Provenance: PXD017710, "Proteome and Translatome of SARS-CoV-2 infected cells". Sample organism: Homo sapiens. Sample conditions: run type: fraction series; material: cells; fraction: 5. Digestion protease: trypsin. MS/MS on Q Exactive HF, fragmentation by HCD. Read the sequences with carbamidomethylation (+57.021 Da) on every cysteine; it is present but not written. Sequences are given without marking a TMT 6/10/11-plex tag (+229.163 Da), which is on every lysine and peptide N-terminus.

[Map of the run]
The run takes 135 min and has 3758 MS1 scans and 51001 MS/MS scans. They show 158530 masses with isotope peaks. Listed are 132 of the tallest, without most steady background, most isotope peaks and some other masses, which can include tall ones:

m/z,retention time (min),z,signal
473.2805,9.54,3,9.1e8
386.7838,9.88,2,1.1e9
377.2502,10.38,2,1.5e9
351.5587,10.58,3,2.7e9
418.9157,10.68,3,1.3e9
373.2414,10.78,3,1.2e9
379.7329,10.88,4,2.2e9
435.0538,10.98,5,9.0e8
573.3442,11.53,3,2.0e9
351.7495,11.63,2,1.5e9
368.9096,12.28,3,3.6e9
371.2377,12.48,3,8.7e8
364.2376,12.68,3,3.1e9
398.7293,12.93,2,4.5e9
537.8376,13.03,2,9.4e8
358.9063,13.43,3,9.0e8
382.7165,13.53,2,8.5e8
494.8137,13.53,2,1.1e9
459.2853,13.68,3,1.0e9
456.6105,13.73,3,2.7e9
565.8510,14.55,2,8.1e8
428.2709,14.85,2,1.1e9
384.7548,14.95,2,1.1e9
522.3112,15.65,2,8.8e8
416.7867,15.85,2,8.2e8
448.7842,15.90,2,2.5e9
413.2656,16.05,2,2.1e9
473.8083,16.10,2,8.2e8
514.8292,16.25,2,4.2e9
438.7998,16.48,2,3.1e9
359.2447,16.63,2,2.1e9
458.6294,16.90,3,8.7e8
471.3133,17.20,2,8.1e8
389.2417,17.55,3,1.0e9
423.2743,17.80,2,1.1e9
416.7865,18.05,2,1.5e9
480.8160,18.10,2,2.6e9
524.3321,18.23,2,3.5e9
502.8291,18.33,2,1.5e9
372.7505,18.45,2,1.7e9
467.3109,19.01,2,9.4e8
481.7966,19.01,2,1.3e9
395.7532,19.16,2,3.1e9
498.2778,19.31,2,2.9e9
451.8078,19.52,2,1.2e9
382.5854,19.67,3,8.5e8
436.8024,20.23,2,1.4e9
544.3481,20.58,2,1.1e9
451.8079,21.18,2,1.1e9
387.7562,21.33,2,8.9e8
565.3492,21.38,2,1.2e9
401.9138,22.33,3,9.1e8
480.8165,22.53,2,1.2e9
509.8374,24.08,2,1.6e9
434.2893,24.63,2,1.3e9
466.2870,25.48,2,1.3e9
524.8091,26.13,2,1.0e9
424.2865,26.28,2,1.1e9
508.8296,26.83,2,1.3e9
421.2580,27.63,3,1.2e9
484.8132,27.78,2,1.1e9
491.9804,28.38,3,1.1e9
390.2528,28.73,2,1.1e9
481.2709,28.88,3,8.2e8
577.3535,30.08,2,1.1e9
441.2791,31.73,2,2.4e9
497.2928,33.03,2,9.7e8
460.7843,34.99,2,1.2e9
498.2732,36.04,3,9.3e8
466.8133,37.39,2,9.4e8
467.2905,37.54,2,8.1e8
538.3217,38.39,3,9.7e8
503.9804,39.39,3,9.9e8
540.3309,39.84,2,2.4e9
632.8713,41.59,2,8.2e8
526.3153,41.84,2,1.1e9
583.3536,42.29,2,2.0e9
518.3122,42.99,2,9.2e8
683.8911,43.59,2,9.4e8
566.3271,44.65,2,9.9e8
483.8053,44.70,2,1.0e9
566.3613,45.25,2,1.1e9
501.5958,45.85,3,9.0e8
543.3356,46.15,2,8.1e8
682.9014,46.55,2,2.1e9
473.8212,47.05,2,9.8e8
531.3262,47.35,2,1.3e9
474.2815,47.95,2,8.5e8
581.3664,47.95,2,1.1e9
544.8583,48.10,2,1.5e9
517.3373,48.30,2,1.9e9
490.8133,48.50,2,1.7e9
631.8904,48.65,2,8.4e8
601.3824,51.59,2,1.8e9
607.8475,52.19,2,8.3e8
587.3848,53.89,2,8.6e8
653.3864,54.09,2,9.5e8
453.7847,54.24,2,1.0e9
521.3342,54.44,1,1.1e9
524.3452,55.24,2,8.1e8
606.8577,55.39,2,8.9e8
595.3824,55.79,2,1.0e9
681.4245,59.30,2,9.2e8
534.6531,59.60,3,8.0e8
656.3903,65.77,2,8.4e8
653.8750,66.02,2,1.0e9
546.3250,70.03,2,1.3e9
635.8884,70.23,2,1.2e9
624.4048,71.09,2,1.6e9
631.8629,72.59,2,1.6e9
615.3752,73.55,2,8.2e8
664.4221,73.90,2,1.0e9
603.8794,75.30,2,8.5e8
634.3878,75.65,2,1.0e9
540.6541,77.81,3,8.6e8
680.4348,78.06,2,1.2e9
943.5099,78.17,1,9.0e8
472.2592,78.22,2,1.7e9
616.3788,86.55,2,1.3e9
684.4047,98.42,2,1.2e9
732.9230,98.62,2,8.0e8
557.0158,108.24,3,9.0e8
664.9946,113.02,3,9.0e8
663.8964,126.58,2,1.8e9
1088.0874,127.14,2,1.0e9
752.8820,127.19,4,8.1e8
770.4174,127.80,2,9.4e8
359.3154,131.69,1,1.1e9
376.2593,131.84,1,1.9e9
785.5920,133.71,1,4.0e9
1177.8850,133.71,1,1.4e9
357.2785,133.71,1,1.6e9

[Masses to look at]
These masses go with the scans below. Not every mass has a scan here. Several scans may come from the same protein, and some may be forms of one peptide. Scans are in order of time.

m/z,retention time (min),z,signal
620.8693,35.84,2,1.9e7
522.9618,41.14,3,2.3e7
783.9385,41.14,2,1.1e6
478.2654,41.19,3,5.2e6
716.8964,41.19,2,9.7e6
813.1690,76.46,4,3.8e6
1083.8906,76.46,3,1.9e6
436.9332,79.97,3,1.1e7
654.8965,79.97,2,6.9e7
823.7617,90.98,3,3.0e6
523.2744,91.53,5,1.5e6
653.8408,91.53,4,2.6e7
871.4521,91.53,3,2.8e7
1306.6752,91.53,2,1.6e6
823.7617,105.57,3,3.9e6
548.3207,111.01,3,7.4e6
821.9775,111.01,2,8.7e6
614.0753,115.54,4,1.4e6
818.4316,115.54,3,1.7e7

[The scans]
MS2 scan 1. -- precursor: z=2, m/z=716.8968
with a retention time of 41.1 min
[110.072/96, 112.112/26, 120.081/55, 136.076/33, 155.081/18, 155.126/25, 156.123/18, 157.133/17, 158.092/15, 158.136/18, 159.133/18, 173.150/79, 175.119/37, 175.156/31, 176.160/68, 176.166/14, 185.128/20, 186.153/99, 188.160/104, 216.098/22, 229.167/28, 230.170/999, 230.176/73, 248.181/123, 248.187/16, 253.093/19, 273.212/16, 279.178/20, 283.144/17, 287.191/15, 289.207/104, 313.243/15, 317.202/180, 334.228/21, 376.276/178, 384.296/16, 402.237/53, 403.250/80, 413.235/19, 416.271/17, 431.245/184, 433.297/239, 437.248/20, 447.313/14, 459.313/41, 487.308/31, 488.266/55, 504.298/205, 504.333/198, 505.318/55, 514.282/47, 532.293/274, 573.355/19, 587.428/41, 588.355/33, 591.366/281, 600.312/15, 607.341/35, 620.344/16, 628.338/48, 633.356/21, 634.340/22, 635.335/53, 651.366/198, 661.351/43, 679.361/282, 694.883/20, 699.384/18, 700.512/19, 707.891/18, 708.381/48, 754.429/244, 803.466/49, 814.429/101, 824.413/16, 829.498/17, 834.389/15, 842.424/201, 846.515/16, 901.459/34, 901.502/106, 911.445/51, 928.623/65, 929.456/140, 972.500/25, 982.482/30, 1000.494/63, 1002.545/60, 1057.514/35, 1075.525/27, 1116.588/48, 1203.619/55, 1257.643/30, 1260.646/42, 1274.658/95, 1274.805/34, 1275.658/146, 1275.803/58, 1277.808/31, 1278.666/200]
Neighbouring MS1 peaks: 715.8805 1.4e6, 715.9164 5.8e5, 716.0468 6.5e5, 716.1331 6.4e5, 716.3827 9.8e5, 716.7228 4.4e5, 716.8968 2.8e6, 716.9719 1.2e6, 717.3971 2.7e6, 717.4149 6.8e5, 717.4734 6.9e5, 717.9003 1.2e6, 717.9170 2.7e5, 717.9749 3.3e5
Matches:
1) SNTFYSAGK (prob. 0.99)
Peak labels:
| m/z | ion |
|---|---|
| 376.28 | y(1) |
| 433.30 | y(2) |
| 504.33 | y(3) |
| 591.37 | y(4) |
| 754.43 | y(5) |
| 901.50 | y(6) |
| 1002.55 | y(7) |
| 1116.59 | y(8) |
| 317.20 | b(1) |
| 431.25 | b(2) |
| 532.29 | b(3) |
| 679.36 | b(4) |
| 842.42 | b(5) |
| 929.46 | b(6) |
| 1000.49 | b(7) |
| 1057.51 | b(8) |
| 416.27 | y(2)-NH3 |
| 487.31 | y(3)-NH3 |
| 573.36 | y(4)-H2O |
| 413.24 | b(2)-H2O |
| 514.28 | b(3)-H2O |
| 661.35 | b(4)-H2O |
| 824.41 | b(5)-H2O |
| 911.45 | b(6)-H2O |
| 982.48 | b(7)-H2O |
| 289.21 | a(1) |
| 403.25 | a(2) |
| 504.30 | a(3) |
| 651.37 | a(4) |
| 814.43 | a(5) |
| 901.46 | a(6) |
| 972.50 | a(7) |
| 707.89 | precursor-H2O²⁺ |
| 708.38 | precursor-NH3²⁺ |
| 216.10 | internal NT |
| 120.08 | imm(F) |
| 136.08 | imm(Y) |
| 230.17 | whole tag |

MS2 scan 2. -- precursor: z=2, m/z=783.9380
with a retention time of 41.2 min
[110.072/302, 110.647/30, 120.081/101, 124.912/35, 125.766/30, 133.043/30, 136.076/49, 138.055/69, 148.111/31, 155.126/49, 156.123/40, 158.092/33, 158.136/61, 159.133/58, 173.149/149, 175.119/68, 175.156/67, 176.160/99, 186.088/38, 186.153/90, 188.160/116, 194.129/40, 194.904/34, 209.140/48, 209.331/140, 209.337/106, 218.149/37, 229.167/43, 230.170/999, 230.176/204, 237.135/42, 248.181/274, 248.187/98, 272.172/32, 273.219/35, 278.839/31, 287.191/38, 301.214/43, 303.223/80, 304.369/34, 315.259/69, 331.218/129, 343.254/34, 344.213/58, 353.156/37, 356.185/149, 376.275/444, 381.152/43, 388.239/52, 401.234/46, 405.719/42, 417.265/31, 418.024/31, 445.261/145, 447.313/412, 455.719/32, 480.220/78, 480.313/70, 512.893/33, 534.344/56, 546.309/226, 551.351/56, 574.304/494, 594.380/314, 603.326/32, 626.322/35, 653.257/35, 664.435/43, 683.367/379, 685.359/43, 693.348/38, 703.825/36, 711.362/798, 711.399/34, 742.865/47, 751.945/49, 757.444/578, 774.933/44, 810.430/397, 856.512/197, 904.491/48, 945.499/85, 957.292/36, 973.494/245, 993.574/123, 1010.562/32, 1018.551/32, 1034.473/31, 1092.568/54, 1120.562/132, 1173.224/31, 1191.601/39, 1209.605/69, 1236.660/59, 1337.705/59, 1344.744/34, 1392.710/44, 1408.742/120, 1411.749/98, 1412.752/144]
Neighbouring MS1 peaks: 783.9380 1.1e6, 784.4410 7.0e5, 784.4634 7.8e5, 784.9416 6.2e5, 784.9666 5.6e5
Matches:
1) TGGEHVYFAK (prob. 0.99)
Peak labels:
| m/z | ion |
|---|---|
| 376.28 | y(1) |
| 447.31 | y(2) |
| 594.38 | y(3) |
| 757.44 | y(4) |
| 856.51 | y(5) |
| 993.57 | y(6) |
| 1236.66 | y(9) |
| 331.22 | b(1) |
| 388.24 | b(2) |
| 445.26 | b(3) |
| 574.30 | b(4) |
| 711.36 | b(5) |
| 356.19 | b(5)²⁺ |
| 810.43 | b(6) |
| 405.72 | b(6)²⁺ |
| 973.49 | b(7) |
| 1120.56 | b(8) |
| 1191.60 | b(9) |
| 693.35 | b(5)-H2O |
| 303.22 | a(1) |
| 417.27 | a(3) |
| 546.31 | a(4) |
| 683.37 | a(5) |
| 945.50 | a(7) |
| 1092.57 | a(8) |
| 774.93 | precursor-H2O²⁺ |
| 209.14 | internal HV-CO |
| 237.14 | internal HV |
| 381.15 | internal GGEH |
| 110.07 | imm(H) |
| 120.08 | imm(F) |
| 136.08 | imm(Y) |
| 230.17 | whole tag |
Probably co-isolated: IHALPTGDASK (2+, m/z 784.47): b(2) 480.31, y(3) 534.34, b(3) 551.35, b(4) 664.44, y(7) 904.49

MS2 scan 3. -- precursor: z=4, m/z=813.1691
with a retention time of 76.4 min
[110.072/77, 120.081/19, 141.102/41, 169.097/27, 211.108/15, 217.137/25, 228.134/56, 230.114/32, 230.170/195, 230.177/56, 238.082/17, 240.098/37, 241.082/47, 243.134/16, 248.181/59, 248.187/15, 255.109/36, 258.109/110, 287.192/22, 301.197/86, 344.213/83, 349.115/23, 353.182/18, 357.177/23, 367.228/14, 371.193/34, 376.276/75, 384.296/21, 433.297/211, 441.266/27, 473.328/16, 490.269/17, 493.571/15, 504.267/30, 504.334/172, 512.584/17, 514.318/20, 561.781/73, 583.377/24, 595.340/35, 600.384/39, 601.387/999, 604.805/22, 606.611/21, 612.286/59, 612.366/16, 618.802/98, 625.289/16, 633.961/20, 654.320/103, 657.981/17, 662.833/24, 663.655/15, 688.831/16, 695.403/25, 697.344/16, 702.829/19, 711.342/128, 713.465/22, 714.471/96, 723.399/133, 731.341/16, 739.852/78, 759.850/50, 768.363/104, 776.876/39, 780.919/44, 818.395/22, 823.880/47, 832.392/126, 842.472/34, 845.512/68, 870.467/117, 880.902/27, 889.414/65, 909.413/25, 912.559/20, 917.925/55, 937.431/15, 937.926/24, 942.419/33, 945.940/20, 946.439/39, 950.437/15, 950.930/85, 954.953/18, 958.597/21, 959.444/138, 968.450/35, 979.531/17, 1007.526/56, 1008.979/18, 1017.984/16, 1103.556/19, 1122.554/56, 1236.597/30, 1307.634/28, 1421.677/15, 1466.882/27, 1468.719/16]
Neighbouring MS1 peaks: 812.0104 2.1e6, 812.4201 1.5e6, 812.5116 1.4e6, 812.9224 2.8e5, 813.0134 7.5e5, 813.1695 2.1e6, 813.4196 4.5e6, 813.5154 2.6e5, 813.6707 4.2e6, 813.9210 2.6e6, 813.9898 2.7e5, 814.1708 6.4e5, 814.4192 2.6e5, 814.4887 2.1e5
Matches:
1) GGPPGQFHDNANGGQNGTVQEIMIPAGK (prob. 0.99)
Peak labels:
| m/z | ion |
|---|---|
| 376.28 | y(1) |
| 433.30 | y(2) |
| 504.33 | y(3) |
| 601.39 | y(4) |
| 301.20 | y(4)²⁺ |
| 714.47 | y(5) |
| 845.51 | y(6) |
| 958.60 | y(7) |
| 287.19 | b(1) |
| 344.21 | b(2) |
| 441.27 | b(3) |
| 595.34 | b(5) |
| 723.40 | b(6) |
| 870.47 | b(7) |
| 1007.53 | b(8) |
| 504.27 | b(8)²⁺ |
| 1122.55 | b(9) |
| 561.78 | b(9)²⁺ |
| 1236.60 | b(10) |
| 618.80 | b(10)²⁺ |
| 1307.63 | b(11) |
| 654.32 | b(11)²⁺ |
| 1421.68 | b(12) |
| 711.34 | b(12)²⁺ |
| 739.85 | b(13)²⁺ |
| 768.36 | b(14)²⁺ |
| 832.39 | b(15)²⁺ |
| 889.41 | b(16)²⁺ |
| 917.93 | b(17)²⁺ |
| 968.45 | b(18)²⁺ |
| 1017.98 | b(19)²⁺ |
| 583.38 | y(4)-H2O |
| 702.83 | b(12)-NH3²⁺ |
| 731.34 | b(13)-NH3²⁺ |
| 759.85 | b(14)-NH3²⁺ |
| 823.88 | b(15)-NH3²⁺ |
| 880.90 | b(16)-NH3²⁺ |
| 909.41 | b(17)-NH3²⁺ |
| 959.44 | b(18)-H2O²⁺ |
| 1008.98 | b(19)-H2O²⁺ |
| 695.40 | a(6) |
| 842.47 | a(7) |
| 979.53 | a(8) |
| 141.10 | internal PA-CO |
| 169.10 | internal PA |
| 228.13 | internal VQ |
| 230.11 | internal QE-CO |
| 240.10 | internal QE-H2O |
| 243.13 | internal EI |
| 258.11 | internal QE |
| 353.18 | internal QEI-H2O |
| 357.18 | internal VQE |
| 371.19 | internal QEI |
| 110.07 | imm(H) |
| 120.08 | imm(F) |
| 230.17 | whole tag |

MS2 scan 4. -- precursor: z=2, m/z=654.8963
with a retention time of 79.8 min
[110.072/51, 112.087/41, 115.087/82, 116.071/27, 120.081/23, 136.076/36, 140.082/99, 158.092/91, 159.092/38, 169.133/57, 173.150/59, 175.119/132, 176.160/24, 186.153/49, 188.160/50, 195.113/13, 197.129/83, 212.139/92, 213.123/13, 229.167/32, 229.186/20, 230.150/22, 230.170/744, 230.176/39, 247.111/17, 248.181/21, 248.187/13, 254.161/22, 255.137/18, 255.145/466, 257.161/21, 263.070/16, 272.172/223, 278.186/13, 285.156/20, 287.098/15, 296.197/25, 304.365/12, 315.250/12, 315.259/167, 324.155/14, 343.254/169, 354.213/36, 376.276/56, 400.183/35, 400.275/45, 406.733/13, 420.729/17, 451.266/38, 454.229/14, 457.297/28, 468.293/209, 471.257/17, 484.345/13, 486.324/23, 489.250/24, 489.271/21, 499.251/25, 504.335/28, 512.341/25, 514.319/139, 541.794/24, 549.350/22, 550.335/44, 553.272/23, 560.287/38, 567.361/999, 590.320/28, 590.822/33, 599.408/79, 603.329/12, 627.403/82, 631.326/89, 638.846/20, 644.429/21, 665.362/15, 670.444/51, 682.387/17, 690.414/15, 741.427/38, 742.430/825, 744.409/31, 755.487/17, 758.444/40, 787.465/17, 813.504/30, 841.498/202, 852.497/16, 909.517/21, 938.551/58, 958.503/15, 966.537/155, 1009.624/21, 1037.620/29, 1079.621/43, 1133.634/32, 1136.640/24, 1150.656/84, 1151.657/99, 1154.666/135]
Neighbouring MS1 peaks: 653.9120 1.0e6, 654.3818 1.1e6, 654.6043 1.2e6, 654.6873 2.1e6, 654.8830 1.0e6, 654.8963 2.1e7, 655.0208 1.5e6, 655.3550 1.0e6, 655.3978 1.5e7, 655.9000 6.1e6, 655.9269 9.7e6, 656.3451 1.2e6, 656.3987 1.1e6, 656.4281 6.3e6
Matches:
1) IGGGIDVPVPR (prob. 0.99)
Peak labels:
| m/z | ion |
|---|---|
| 175.12 | y(1) |
| 272.17 | y(2) |
| 468.29 | y(4) |
| 567.36 | y(5) |
| 682.39 | y(6) |
| 852.50 | y(8) |
| 909.52 | y(9) |
| 966.54 | y(10) |
| 343.25 | b(1) |
| 400.28 | b(2) |
| 457.30 | b(3) |
| 514.32 | b(4) |
| 627.40 | b(5) |
| 742.43 | b(6) |
| 841.50 | b(7) |
| 938.55 | b(8) |
| 1037.62 | b(9) |
| 158.09 | y(1)-NH3 |
| 254.16 | y(2)-H2O |
| 255.15 | y(2)-NH3 |
| 354.21 | y(3)-NH3 |
| 451.27 | y(4)-NH3 |
| 550.34 | y(5)-NH3 |
| 665.36 | y(6)-NH3 |
| 315.26 | a(1) |
| 486.32 | a(4) |
| 599.41 | a(5) |
| 813.50 | a(7) |
| 1009.62 | a(9) |
| 169.13 | internal VP-CO |
| 197.13 | internal VP |
| 285.16 | internal GGGI |
| 296.20 | internal VPV |
| 112.09 | imm(R-NH3) |
| 230.17 | whole tag |

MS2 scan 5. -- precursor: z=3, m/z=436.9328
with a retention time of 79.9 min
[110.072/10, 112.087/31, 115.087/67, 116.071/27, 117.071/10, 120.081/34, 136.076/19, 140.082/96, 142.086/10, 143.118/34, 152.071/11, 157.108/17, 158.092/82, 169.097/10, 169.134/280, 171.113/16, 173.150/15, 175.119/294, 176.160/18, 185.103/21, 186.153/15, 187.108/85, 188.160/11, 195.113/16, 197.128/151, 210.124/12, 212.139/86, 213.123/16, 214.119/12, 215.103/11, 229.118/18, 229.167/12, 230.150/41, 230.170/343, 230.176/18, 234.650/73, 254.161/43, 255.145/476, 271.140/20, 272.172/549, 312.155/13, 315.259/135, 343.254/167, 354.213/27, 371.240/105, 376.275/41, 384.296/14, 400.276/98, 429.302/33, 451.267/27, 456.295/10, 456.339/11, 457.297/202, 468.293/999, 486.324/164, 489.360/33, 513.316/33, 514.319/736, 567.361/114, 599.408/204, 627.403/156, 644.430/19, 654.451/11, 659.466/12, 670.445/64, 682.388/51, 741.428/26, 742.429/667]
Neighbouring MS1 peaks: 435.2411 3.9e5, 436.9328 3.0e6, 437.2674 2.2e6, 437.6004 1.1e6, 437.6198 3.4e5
Same neutral mass as scan 4, at another charge and at about the same time. Shared peaks include scan 4's b(4), b(5), b(6), y(1), y(2), y(4), y(5) and y(6).
Matches:
1) IGGGIDVPVPR (prob. 0.99)
Peak labels:
| m/z | ion |
|---|---|
| 175.12 | y(1) |
| 272.17 | y(2) |
| 371.24 | y(3) |
| 468.29 | y(4) |
| 234.65 | y(4)²⁺ |
| 567.36 | y(5) |
| 682.39 | y(6) |
| 343.25 | b(1) |
| 400.28 | b(2) |
| 457.30 | b(3) |
| 514.32 | b(4) |
| 627.40 | b(5) |
| 742.43 | b(6) |
| 157.11 | y(1)-H2O |
| 158.09 | y(1)-NH3 |
| 254.16 | y(2)-H2O |
| 255.15 | y(2)-NH3 |
| 354.21 | y(3)-NH3 |
| 451.27 | y(4)-NH3 |
| 315.26 | a(1) |
| 429.30 | a(3) |
| 486.32 | a(4) |
| 599.41 | a(5) |
| 143.12 | internal GI-CO |
| 169.13 | internal VP-CO |
| 171.11 | internal GI |
| 187.11 | internal DV-CO |
| 197.13 | internal VP |
| 215.10 | internal DV |
| 229.12 | internal ID |
| 312.16 | internal DVP |
| 112.09 | imm(R-NH3) |
| 230.17 | whole tag |

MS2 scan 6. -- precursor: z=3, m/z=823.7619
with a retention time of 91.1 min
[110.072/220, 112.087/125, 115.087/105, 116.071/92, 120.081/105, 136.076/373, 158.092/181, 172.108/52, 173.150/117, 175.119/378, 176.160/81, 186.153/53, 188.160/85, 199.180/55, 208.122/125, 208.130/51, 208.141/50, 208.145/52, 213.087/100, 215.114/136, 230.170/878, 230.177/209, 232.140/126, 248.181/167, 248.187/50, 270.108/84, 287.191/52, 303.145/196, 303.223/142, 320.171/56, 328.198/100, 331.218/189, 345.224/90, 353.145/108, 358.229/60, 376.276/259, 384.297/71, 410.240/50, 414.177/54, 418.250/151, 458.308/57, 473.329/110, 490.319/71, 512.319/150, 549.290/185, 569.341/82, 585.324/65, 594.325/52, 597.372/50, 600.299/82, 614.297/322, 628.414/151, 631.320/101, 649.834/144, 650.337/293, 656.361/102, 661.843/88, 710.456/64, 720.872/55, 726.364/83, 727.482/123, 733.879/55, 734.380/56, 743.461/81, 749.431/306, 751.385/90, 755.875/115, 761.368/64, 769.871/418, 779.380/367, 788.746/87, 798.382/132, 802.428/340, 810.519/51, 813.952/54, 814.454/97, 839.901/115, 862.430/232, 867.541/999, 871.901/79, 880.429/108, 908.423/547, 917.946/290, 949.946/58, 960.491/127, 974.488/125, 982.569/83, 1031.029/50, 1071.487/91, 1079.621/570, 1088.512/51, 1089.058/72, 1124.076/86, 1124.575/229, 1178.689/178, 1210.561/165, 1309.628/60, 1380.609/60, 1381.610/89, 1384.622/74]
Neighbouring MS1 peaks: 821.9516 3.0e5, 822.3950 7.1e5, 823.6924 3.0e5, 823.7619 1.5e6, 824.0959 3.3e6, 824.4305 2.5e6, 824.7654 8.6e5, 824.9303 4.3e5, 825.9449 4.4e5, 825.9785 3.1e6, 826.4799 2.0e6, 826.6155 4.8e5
Matches:
1) TSMTEEYRVPDGM[Oxidation]VGLIIGR (prob. 0.99)
Peak labels:
| m/z | ion |
|---|---|
| 175.12 | y(1) |
| 232.14 | y(2) |
| 345.22 | y(3) |
| 458.31 | y(4) |
| 628.41 | y(6) |
| 727.48 | y(7) |
| 331.22 | b(1) |
| 418.25 | b(2) |
| 549.29 | b(3) |
| 650.34 | b(4) |
| 779.38 | b(5) |
| 908.42 | b(6) |
| 1071.49 | b(7) |
| 614.30 | b(8)²⁺ |
| 769.87 | b(11)²⁺ |
| 798.38 | b(12)²⁺ |
| 871.90 | b(13)²⁺ |
| 949.95 | b(15)²⁺ |
| 158.09 | y(1)-NH3 |
| 215.11 | y(2)-NH3 |
| 328.20 | y(3)-NH3 |
| 710.46 | y(7)-NH3 |
| 810.52 | y(8)-CH4SO |
| 867.54 | y(9)-CH4SO |
| 982.57 | y(10)-CH4SO |
| 1079.62 | y(11)-CH4SO |
| 1178.69 | y(12)-CH4SO |
| 761.37 | b(5)-H2O |
| 1210.56 | b(8)-NH3 |
| 1309.63 | b(9)-NH3 |
| 303.22 | a(1) |
| 751.39 | a(5) |
| 880.43 | a(6) |
| 802.43 | precursor-CH4SO³⁺ |
| 270.11 | internal PDG |
| 112.09 | imm(R-NH3) |
| 136.08 | imm(Y) |
| 230.17 | whole tag |

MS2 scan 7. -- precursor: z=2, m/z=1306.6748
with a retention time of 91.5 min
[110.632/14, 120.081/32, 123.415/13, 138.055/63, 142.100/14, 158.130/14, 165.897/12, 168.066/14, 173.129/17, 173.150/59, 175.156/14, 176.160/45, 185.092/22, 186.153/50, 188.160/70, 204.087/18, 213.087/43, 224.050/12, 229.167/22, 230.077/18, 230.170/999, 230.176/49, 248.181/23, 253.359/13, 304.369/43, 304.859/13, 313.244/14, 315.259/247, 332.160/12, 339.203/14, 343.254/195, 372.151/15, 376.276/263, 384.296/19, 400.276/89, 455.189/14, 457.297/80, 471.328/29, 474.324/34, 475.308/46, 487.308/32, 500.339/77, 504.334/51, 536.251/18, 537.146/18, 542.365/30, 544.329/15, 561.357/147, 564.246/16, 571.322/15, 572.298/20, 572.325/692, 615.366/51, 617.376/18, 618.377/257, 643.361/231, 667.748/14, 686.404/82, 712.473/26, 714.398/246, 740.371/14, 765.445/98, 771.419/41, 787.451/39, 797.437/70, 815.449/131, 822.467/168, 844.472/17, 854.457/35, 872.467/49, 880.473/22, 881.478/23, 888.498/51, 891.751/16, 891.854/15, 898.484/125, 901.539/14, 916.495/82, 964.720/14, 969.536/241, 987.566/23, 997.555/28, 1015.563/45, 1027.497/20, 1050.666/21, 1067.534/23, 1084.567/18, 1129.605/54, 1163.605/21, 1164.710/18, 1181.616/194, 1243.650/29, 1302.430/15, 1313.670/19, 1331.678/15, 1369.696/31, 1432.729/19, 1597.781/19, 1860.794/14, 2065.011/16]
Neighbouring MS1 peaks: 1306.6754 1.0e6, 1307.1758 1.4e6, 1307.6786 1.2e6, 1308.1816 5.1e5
Matches:
1) IGGDAATTVNNSTPDFGFGGQK (prob. 0.99)
Peak labels:
| m/z | ion |
|---|---|
| 376.28 | y(1) |
| 504.33 | y(2) |
| 561.36 | y(3) |
| 618.38 | y(4) |
| 765.45 | y(5) |
| 822.47 | y(6) |
| 969.54 | y(7) |
| 1084.57 | y(8) |
| 1181.62 | y(9) |
| 1369.70 | y(11) |
| 1597.78 | y(13) |
| 343.25 | b(1) |
| 400.28 | b(2) |
| 457.30 | b(3) |
| 572.33 | b(4) |
| 643.36 | b(5) |
| 714.40 | b(6) |
| 815.45 | b(7) |
| 916.50 | b(8) |
| 1015.56 | b(9) |
| 1129.61 | b(10) |
| 1243.65 | b(11) |
| 487.31 | y(2)-NH3 |
| 544.33 | y(3)-NH3 |
| 1067.53 | y(8)-NH3 |
| 1163.61 | y(9)-H2O |
| 797.44 | b(7)-H2O |
| 898.48 | b(8)-H2O |
| 997.56 | b(9)-H2O |
| 315.26 | a(1) |
| 615.37 | a(5) |
| 686.40 | a(6) |
| 787.45 | a(7) |
| 888.50 | a(8) |
| 987.57 | a(9) |
| 185.09 | internal PD-CO |
| 213.09 | internal PD |
| 230.08 | internal GGD |
| 564.25 | internal PDFGF |
| 120.08 | imm(F) |
| 230.17 | whole tag |

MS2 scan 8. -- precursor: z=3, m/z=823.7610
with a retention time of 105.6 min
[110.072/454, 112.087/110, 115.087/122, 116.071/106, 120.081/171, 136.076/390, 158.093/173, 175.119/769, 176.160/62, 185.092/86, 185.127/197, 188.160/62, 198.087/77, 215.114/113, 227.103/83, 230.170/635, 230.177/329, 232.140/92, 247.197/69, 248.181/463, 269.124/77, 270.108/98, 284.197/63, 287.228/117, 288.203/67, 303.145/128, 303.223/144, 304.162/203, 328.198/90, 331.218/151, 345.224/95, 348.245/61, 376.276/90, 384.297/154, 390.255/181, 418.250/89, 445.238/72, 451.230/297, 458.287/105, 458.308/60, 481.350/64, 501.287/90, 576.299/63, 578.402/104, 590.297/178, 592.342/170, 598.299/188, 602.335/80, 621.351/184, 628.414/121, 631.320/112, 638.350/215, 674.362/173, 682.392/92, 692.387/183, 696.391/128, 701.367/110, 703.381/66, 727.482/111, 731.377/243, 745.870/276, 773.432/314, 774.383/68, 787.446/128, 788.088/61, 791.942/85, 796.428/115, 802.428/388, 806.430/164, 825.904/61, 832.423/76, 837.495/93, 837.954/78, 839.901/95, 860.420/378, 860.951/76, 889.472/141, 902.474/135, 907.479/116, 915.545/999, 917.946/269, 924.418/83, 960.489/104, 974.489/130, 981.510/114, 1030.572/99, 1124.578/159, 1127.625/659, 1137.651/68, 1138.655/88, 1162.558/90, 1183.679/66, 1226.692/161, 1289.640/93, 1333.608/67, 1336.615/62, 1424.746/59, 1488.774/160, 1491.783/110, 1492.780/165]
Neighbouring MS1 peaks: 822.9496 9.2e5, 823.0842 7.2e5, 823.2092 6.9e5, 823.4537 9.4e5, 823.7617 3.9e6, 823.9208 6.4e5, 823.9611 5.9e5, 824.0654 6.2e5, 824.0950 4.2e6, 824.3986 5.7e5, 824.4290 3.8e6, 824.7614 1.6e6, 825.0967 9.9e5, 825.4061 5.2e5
The same precursor as scan 6, but 15 min later. A modification may sit on another residue here, which would move the fragments between the two sites. Recurring here: that scan's b(1), b(2), y(1), y(2), y(3), y(4), y(6) and y(7).
Matches:
1) TSM[Oxidation]TEEYRVPDGMVGLIIGR (prob. 0.99)
Peak labels:
| m/z | ion |
|---|---|
| 175.12 | y(1) |
| 232.14 | y(2) |
| 345.22 | y(3) |
| 458.31 | y(4) |
| 628.41 | y(6) |
| 727.48 | y(7) |
| 915.55 | y(9) |
| 1030.57 | y(10) |
| 1127.63 | y(11) |
| 1226.69 | y(12) |
| 773.43 | y(14)²⁺ |
| 837.95 | y(15)²⁺ |
| 902.47 | y(16)²⁺ |
| 331.22 | b(1) |
| 418.25 | b(2) |
| 924.42 | b(6) |
| 158.09 | y(1)-NH3 |
| 215.11 | y(2)-NH3 |
| 328.20 | y(3)-NH3 |
| 501.29 | b(3)-CH4SO |
| 602.34 | b(4)-CH4SO |
| 731.38 | b(5)-CH4SO |
| 860.42 | b(6)-CH4SO |
| 303.22 | a(1) |
| 390.26 | a(2) |
| 802.43 | precursor-CH4SO³⁺ |
| 270.11 | internal PDG |
| 284.20 | internal GLI |
| 112.09 | imm(R-NH3) |
| 136.08 | imm(Y) |
| 230.17 | whole tag |

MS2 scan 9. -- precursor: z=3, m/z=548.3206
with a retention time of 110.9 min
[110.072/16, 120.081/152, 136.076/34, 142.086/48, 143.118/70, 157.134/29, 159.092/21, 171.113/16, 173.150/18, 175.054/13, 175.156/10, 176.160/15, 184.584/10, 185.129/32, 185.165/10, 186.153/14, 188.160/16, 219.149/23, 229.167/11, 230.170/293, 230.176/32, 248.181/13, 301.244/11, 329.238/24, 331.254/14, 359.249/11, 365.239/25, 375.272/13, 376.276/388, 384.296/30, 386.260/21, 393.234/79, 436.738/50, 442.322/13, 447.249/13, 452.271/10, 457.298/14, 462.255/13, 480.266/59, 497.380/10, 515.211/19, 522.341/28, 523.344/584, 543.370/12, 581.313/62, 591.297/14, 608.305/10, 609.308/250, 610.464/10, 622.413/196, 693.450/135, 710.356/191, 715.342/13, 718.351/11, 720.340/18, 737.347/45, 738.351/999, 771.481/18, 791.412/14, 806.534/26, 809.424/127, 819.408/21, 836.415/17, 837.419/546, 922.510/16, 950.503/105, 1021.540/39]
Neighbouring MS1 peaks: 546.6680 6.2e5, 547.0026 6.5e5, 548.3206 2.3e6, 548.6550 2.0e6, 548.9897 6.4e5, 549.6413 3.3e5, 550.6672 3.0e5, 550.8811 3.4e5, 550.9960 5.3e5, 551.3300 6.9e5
Matches:
1) YSEEVLAVFK (prob. 0.99)
Peak labels:
| m/z | ion |
|---|---|
| 376.28 | y(1) |
| 523.34 | y(2) |
| 622.41 | y(3) |
| 693.45 | y(4) |
| 806.53 | y(5) |
| 393.23 | b(1) |
| 480.27 | b(2) |
| 609.31 | b(3) |
| 738.35 | b(4) |
| 837.42 | b(5) |
| 950.50 | b(6) |
| 1021.54 | b(7) |
| 359.25 | y(1)-NH3 |
| 462.26 | b(2)-H2O |
| 591.30 | b(3)-H2O |
| 720.34 | b(4)-H2O |
| 819.41 | b(5)-H2O |
| 365.24 | a(1) |
| 452.27 | a(2) |
| 581.31 | a(3) |
| 710.36 | a(4) |
| 809.42 | a(5) |
| 922.51 | a(6) |
| 143.12 | internal AV-CO |
| 157.13 | internal LA-CO |
| 171.11 | internal AV |
| 185.13 | internal LA |
| 120.08 | imm(F) |
| 136.08 | imm(Y) |
| 230.17 | whole tag |

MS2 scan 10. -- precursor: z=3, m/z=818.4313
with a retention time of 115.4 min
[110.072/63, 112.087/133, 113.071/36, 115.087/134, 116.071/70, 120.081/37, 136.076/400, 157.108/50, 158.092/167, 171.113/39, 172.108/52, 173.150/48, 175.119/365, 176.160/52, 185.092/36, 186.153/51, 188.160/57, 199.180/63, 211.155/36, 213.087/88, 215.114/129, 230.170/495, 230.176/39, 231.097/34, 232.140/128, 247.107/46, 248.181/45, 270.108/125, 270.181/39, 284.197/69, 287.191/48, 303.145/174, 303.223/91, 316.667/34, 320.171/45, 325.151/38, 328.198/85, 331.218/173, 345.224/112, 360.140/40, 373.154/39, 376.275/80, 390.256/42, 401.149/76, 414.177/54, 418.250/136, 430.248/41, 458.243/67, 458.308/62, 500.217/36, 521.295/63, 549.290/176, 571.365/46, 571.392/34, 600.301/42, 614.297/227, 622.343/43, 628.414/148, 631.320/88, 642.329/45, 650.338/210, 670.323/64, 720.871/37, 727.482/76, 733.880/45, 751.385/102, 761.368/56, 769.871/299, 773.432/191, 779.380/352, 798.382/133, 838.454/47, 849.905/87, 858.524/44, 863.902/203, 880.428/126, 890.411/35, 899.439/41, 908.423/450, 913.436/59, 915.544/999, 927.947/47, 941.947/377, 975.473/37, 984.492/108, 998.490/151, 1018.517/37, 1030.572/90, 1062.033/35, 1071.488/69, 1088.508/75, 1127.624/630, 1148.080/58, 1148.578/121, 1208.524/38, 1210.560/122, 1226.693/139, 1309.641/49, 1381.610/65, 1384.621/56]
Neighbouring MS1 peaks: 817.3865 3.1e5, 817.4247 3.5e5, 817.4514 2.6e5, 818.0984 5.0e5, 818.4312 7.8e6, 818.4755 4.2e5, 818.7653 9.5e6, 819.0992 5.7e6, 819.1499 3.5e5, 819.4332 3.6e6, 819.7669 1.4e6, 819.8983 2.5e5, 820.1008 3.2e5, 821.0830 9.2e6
Compared with scan 8, this peptide measures about 15.99 Da lighter. The peaks in common include that scan's y(4), y(6), y(7), y(9), y(10), y(11), y(12) and y(14)²⁺. Moved by the same mass: that scan's b(6) to 908.42.
Matches:
1) TSMTEEYRVPDGMVGLIIGR (prob. 0.99)
Peak labels:
| m/z | ion |
|---|---|
| 175.12 | y(1) |
| 232.14 | y(2) |
| 345.22 | y(3) |
| 458.31 | y(4) |
| 571.39 | y(5) |
| 628.41 | y(6) |
| 727.48 | y(7) |
| 858.52 | y(8) |
| 915.54 | y(9) |
| 1030.57 | y(10) |
| 1127.62 | y(11) |
| 1226.69 | y(12) |
| 773.43 | y(14)²⁺ |
| 1018.52 | y(18)²⁺ |
| 1062.03 | y(19)²⁺ |
| 331.22 | b(1) |
| 418.25 | b(2) |
| 549.29 | b(3) |
| 650.34 | b(4) |
| 779.38 | b(5) |
| 908.42 | b(6) |
| 1071.49 | b(7) |
| 614.30 | b(8)²⁺ |
| 769.87 | b(11)²⁺ |
| 798.38 | b(12)²⁺ |
| 863.90 | b(13)²⁺ |
| 913.44 | b(14)²⁺ |
| 941.95 | b(15)²⁺ |
| 998.49 | b(16)²⁺ |
| 157.11 | y(1)-H2O |
| 158.09 | y(1)-NH3 |
| 215.11 | y(2)-NH3 |
| 328.20 | y(3)-NH3 |
| 761.37 | b(5)-H2O |
| 890.41 | b(6)-H2O |
| 1210.56 | b(8)-NH3 |
| 1309.64 | b(9)-NH3 |
| 303.22 | a(1) |
| 390.26 | a(2) |
| 521.30 | a(3) |
| 622.34 | a(4) |
| 751.39 | a(5) |
| 880.43 | a(6) |
| 171.11 | internal GL |
| 185.09 | internal PD-CO |
| 213.09 | internal PD |
| 231.10 | internal TE |
| 270.11 | internal PDG |
| 270.18 | internal VGL |
| 284.20 | internal GLI |
| 320.17 | internal YR |
| 360.14 | internal TEE |
| 401.15 | internal PDGM |
| 500.22 | internal PDGMV |
| 112.09 | imm(R-NH3) |
| 136.08 | imm(Y) |
| 230.17 | whole tag |

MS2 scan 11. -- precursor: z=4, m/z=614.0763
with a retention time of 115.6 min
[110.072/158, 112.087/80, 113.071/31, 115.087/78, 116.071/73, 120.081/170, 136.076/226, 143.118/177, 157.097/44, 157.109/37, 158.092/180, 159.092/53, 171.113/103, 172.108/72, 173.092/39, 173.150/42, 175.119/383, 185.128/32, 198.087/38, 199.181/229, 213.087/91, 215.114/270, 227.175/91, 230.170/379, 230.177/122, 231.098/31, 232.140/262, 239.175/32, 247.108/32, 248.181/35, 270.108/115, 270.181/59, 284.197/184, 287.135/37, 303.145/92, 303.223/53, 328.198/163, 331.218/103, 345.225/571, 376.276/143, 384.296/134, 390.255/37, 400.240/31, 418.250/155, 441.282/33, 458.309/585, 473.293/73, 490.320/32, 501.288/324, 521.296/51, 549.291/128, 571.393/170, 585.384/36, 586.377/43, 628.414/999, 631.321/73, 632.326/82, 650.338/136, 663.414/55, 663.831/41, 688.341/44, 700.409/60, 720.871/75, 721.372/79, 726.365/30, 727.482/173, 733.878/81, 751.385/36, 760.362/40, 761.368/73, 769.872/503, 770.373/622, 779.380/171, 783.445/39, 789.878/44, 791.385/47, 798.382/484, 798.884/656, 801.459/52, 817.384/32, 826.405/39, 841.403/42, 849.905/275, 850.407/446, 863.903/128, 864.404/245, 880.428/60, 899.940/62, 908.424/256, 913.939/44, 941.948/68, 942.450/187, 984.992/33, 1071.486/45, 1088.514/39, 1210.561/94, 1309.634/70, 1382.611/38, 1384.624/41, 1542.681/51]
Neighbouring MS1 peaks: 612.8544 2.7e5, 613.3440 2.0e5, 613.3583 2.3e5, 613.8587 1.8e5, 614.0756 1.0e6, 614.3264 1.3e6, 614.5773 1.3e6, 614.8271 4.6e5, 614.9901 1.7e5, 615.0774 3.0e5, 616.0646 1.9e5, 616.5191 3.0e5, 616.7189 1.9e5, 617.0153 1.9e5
The same neutral mass as scan 10, in a different charge state and at about the same time. The peaks in common include that scan's b(15)²⁺, y(1), y(2), y(3), y(4), y(5), y(6) and y(7).
Matches:
1) TSMTEEYRVPDGMVGLIIGR (prob. 0.99)
Peak labels:
| m/z | ion |
|---|---|
| 175.12 | y(1) |
| 232.14 | y(2) |
| 345.23 | y(3) |
| 458.31 | y(4) |
| 571.39 | y(5) |
| 628.41 | y(6) |
| 727.48 | y(7) |
| 331.22 | b(1) |
| 418.25 | b(2) |
| 549.29 | b(3) |
| 650.34 | b(4) |
| 779.38 | b(5) |
| 908.42 | b(6) |
| 1071.49 | b(7) |
| 663.83 | b(9)²⁺ |
| 769.87 | b(11)²⁺ |
| 798.38 | b(12)²⁺ |
| 863.90 | b(13)²⁺ |
| 941.95 | b(15)²⁺ |
| 157.11 | y(1)-H2O |
| 158.09 | y(1)-NH3 |
| 215.11 | y(2)-NH3 |
| 328.20 | y(3)-NH3 |
| 441.28 | y(4)-NH3 |
| 400.24 | b(2)-H2O |
| 632.33 | b(4)-H2O |
| 761.37 | b(5)-H2O |
| 1210.56 | b(8)-NH3 |
| 1309.63 | b(9)-NH3 |
| 303.22 | a(1) |
| 390.26 | a(2) |
| 521.30 | a(3) |
| 751.39 | a(5) |
| 880.43 | a(6) |
| 143.12 | internal GL-CO |
| 157.10 | internal VG |
| 171.11 | internal GL |
| 199.18 | internal LI-CO |
| 213.09 | internal PD |
| 227.18 | internal LI |
| 231.10 | internal TE |
| 270.11 | internal PDG |
| 270.18 | internal VGL |
| 284.20 | internal GLI |
| 112.09 | imm(R-NH3) |
| 136.08 | imm(Y) |
| 230.17 | whole tag |
| 770.37 | b(11)²⁺ M+1 |
| 798.88 | b(12)²⁺ M+1 |
| 864.40 | b(13)²⁺ M+1 |

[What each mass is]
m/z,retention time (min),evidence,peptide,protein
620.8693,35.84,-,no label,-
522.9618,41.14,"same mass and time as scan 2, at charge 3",TGGEHVYFAK,THOC1
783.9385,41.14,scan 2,TGGEHVYFAK,THOC1
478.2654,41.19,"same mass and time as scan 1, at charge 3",SNTFYSAGK,THOC1
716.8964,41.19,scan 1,SNTFYSAGK,THOC1
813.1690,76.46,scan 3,GGPPGQFHDNANGGQNGTVQEIMIPAGK,KHSRP
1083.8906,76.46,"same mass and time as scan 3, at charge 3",GGPPGQFHDNANGGQNGTVQEIMIPAGK,KHSRP
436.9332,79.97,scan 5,IGGGIDVPVPR,KHSRP
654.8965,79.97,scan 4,IGGGIDVPVPR,KHSRP
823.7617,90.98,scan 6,TSMTEEYRVPDGM[Oxidation]VGLIIGR,KHSRP
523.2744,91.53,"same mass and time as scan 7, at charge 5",IGGDAATTVNNSTPDFGFGGQK,KHSRP
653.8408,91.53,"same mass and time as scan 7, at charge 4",IGGDAATTVNNSTPDFGFGGQK,KHSRP
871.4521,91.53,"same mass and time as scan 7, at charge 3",IGGDAATTVNNSTPDFGFGGQK,KHSRP
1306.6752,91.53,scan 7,IGGDAATTVNNSTPDFGFGGQK,KHSRP
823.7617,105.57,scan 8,TSM[Oxidation]TEEYRVPDGMVGLIIGR,KHSRP
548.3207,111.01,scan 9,YSEEVLAVFK,THOC1
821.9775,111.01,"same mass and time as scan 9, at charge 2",YSEEVLAVFK,THOC1
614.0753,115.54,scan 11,TSMTEEYRVPDGMVGLIIGR,KHSRP
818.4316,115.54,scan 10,TSMTEEYRVPDGMVGLIIGR,KHSRP

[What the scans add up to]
- Scans 1, 2 and 9: 3 peptides of THO complex subunit 1 (THOC1, Q96FV9). These scans cover residues 125-133, 263-272 and 291-300 of its 657 residues.
- Scans 3, 4, 5, 6, 7, 8, 10 and 11: 4 peptides of Far upstream element-binding protein 2 (KHSRP, Q92945). These scans cover residues 88-109, 143-162, 217-244 and 321-331 of its 711 residues.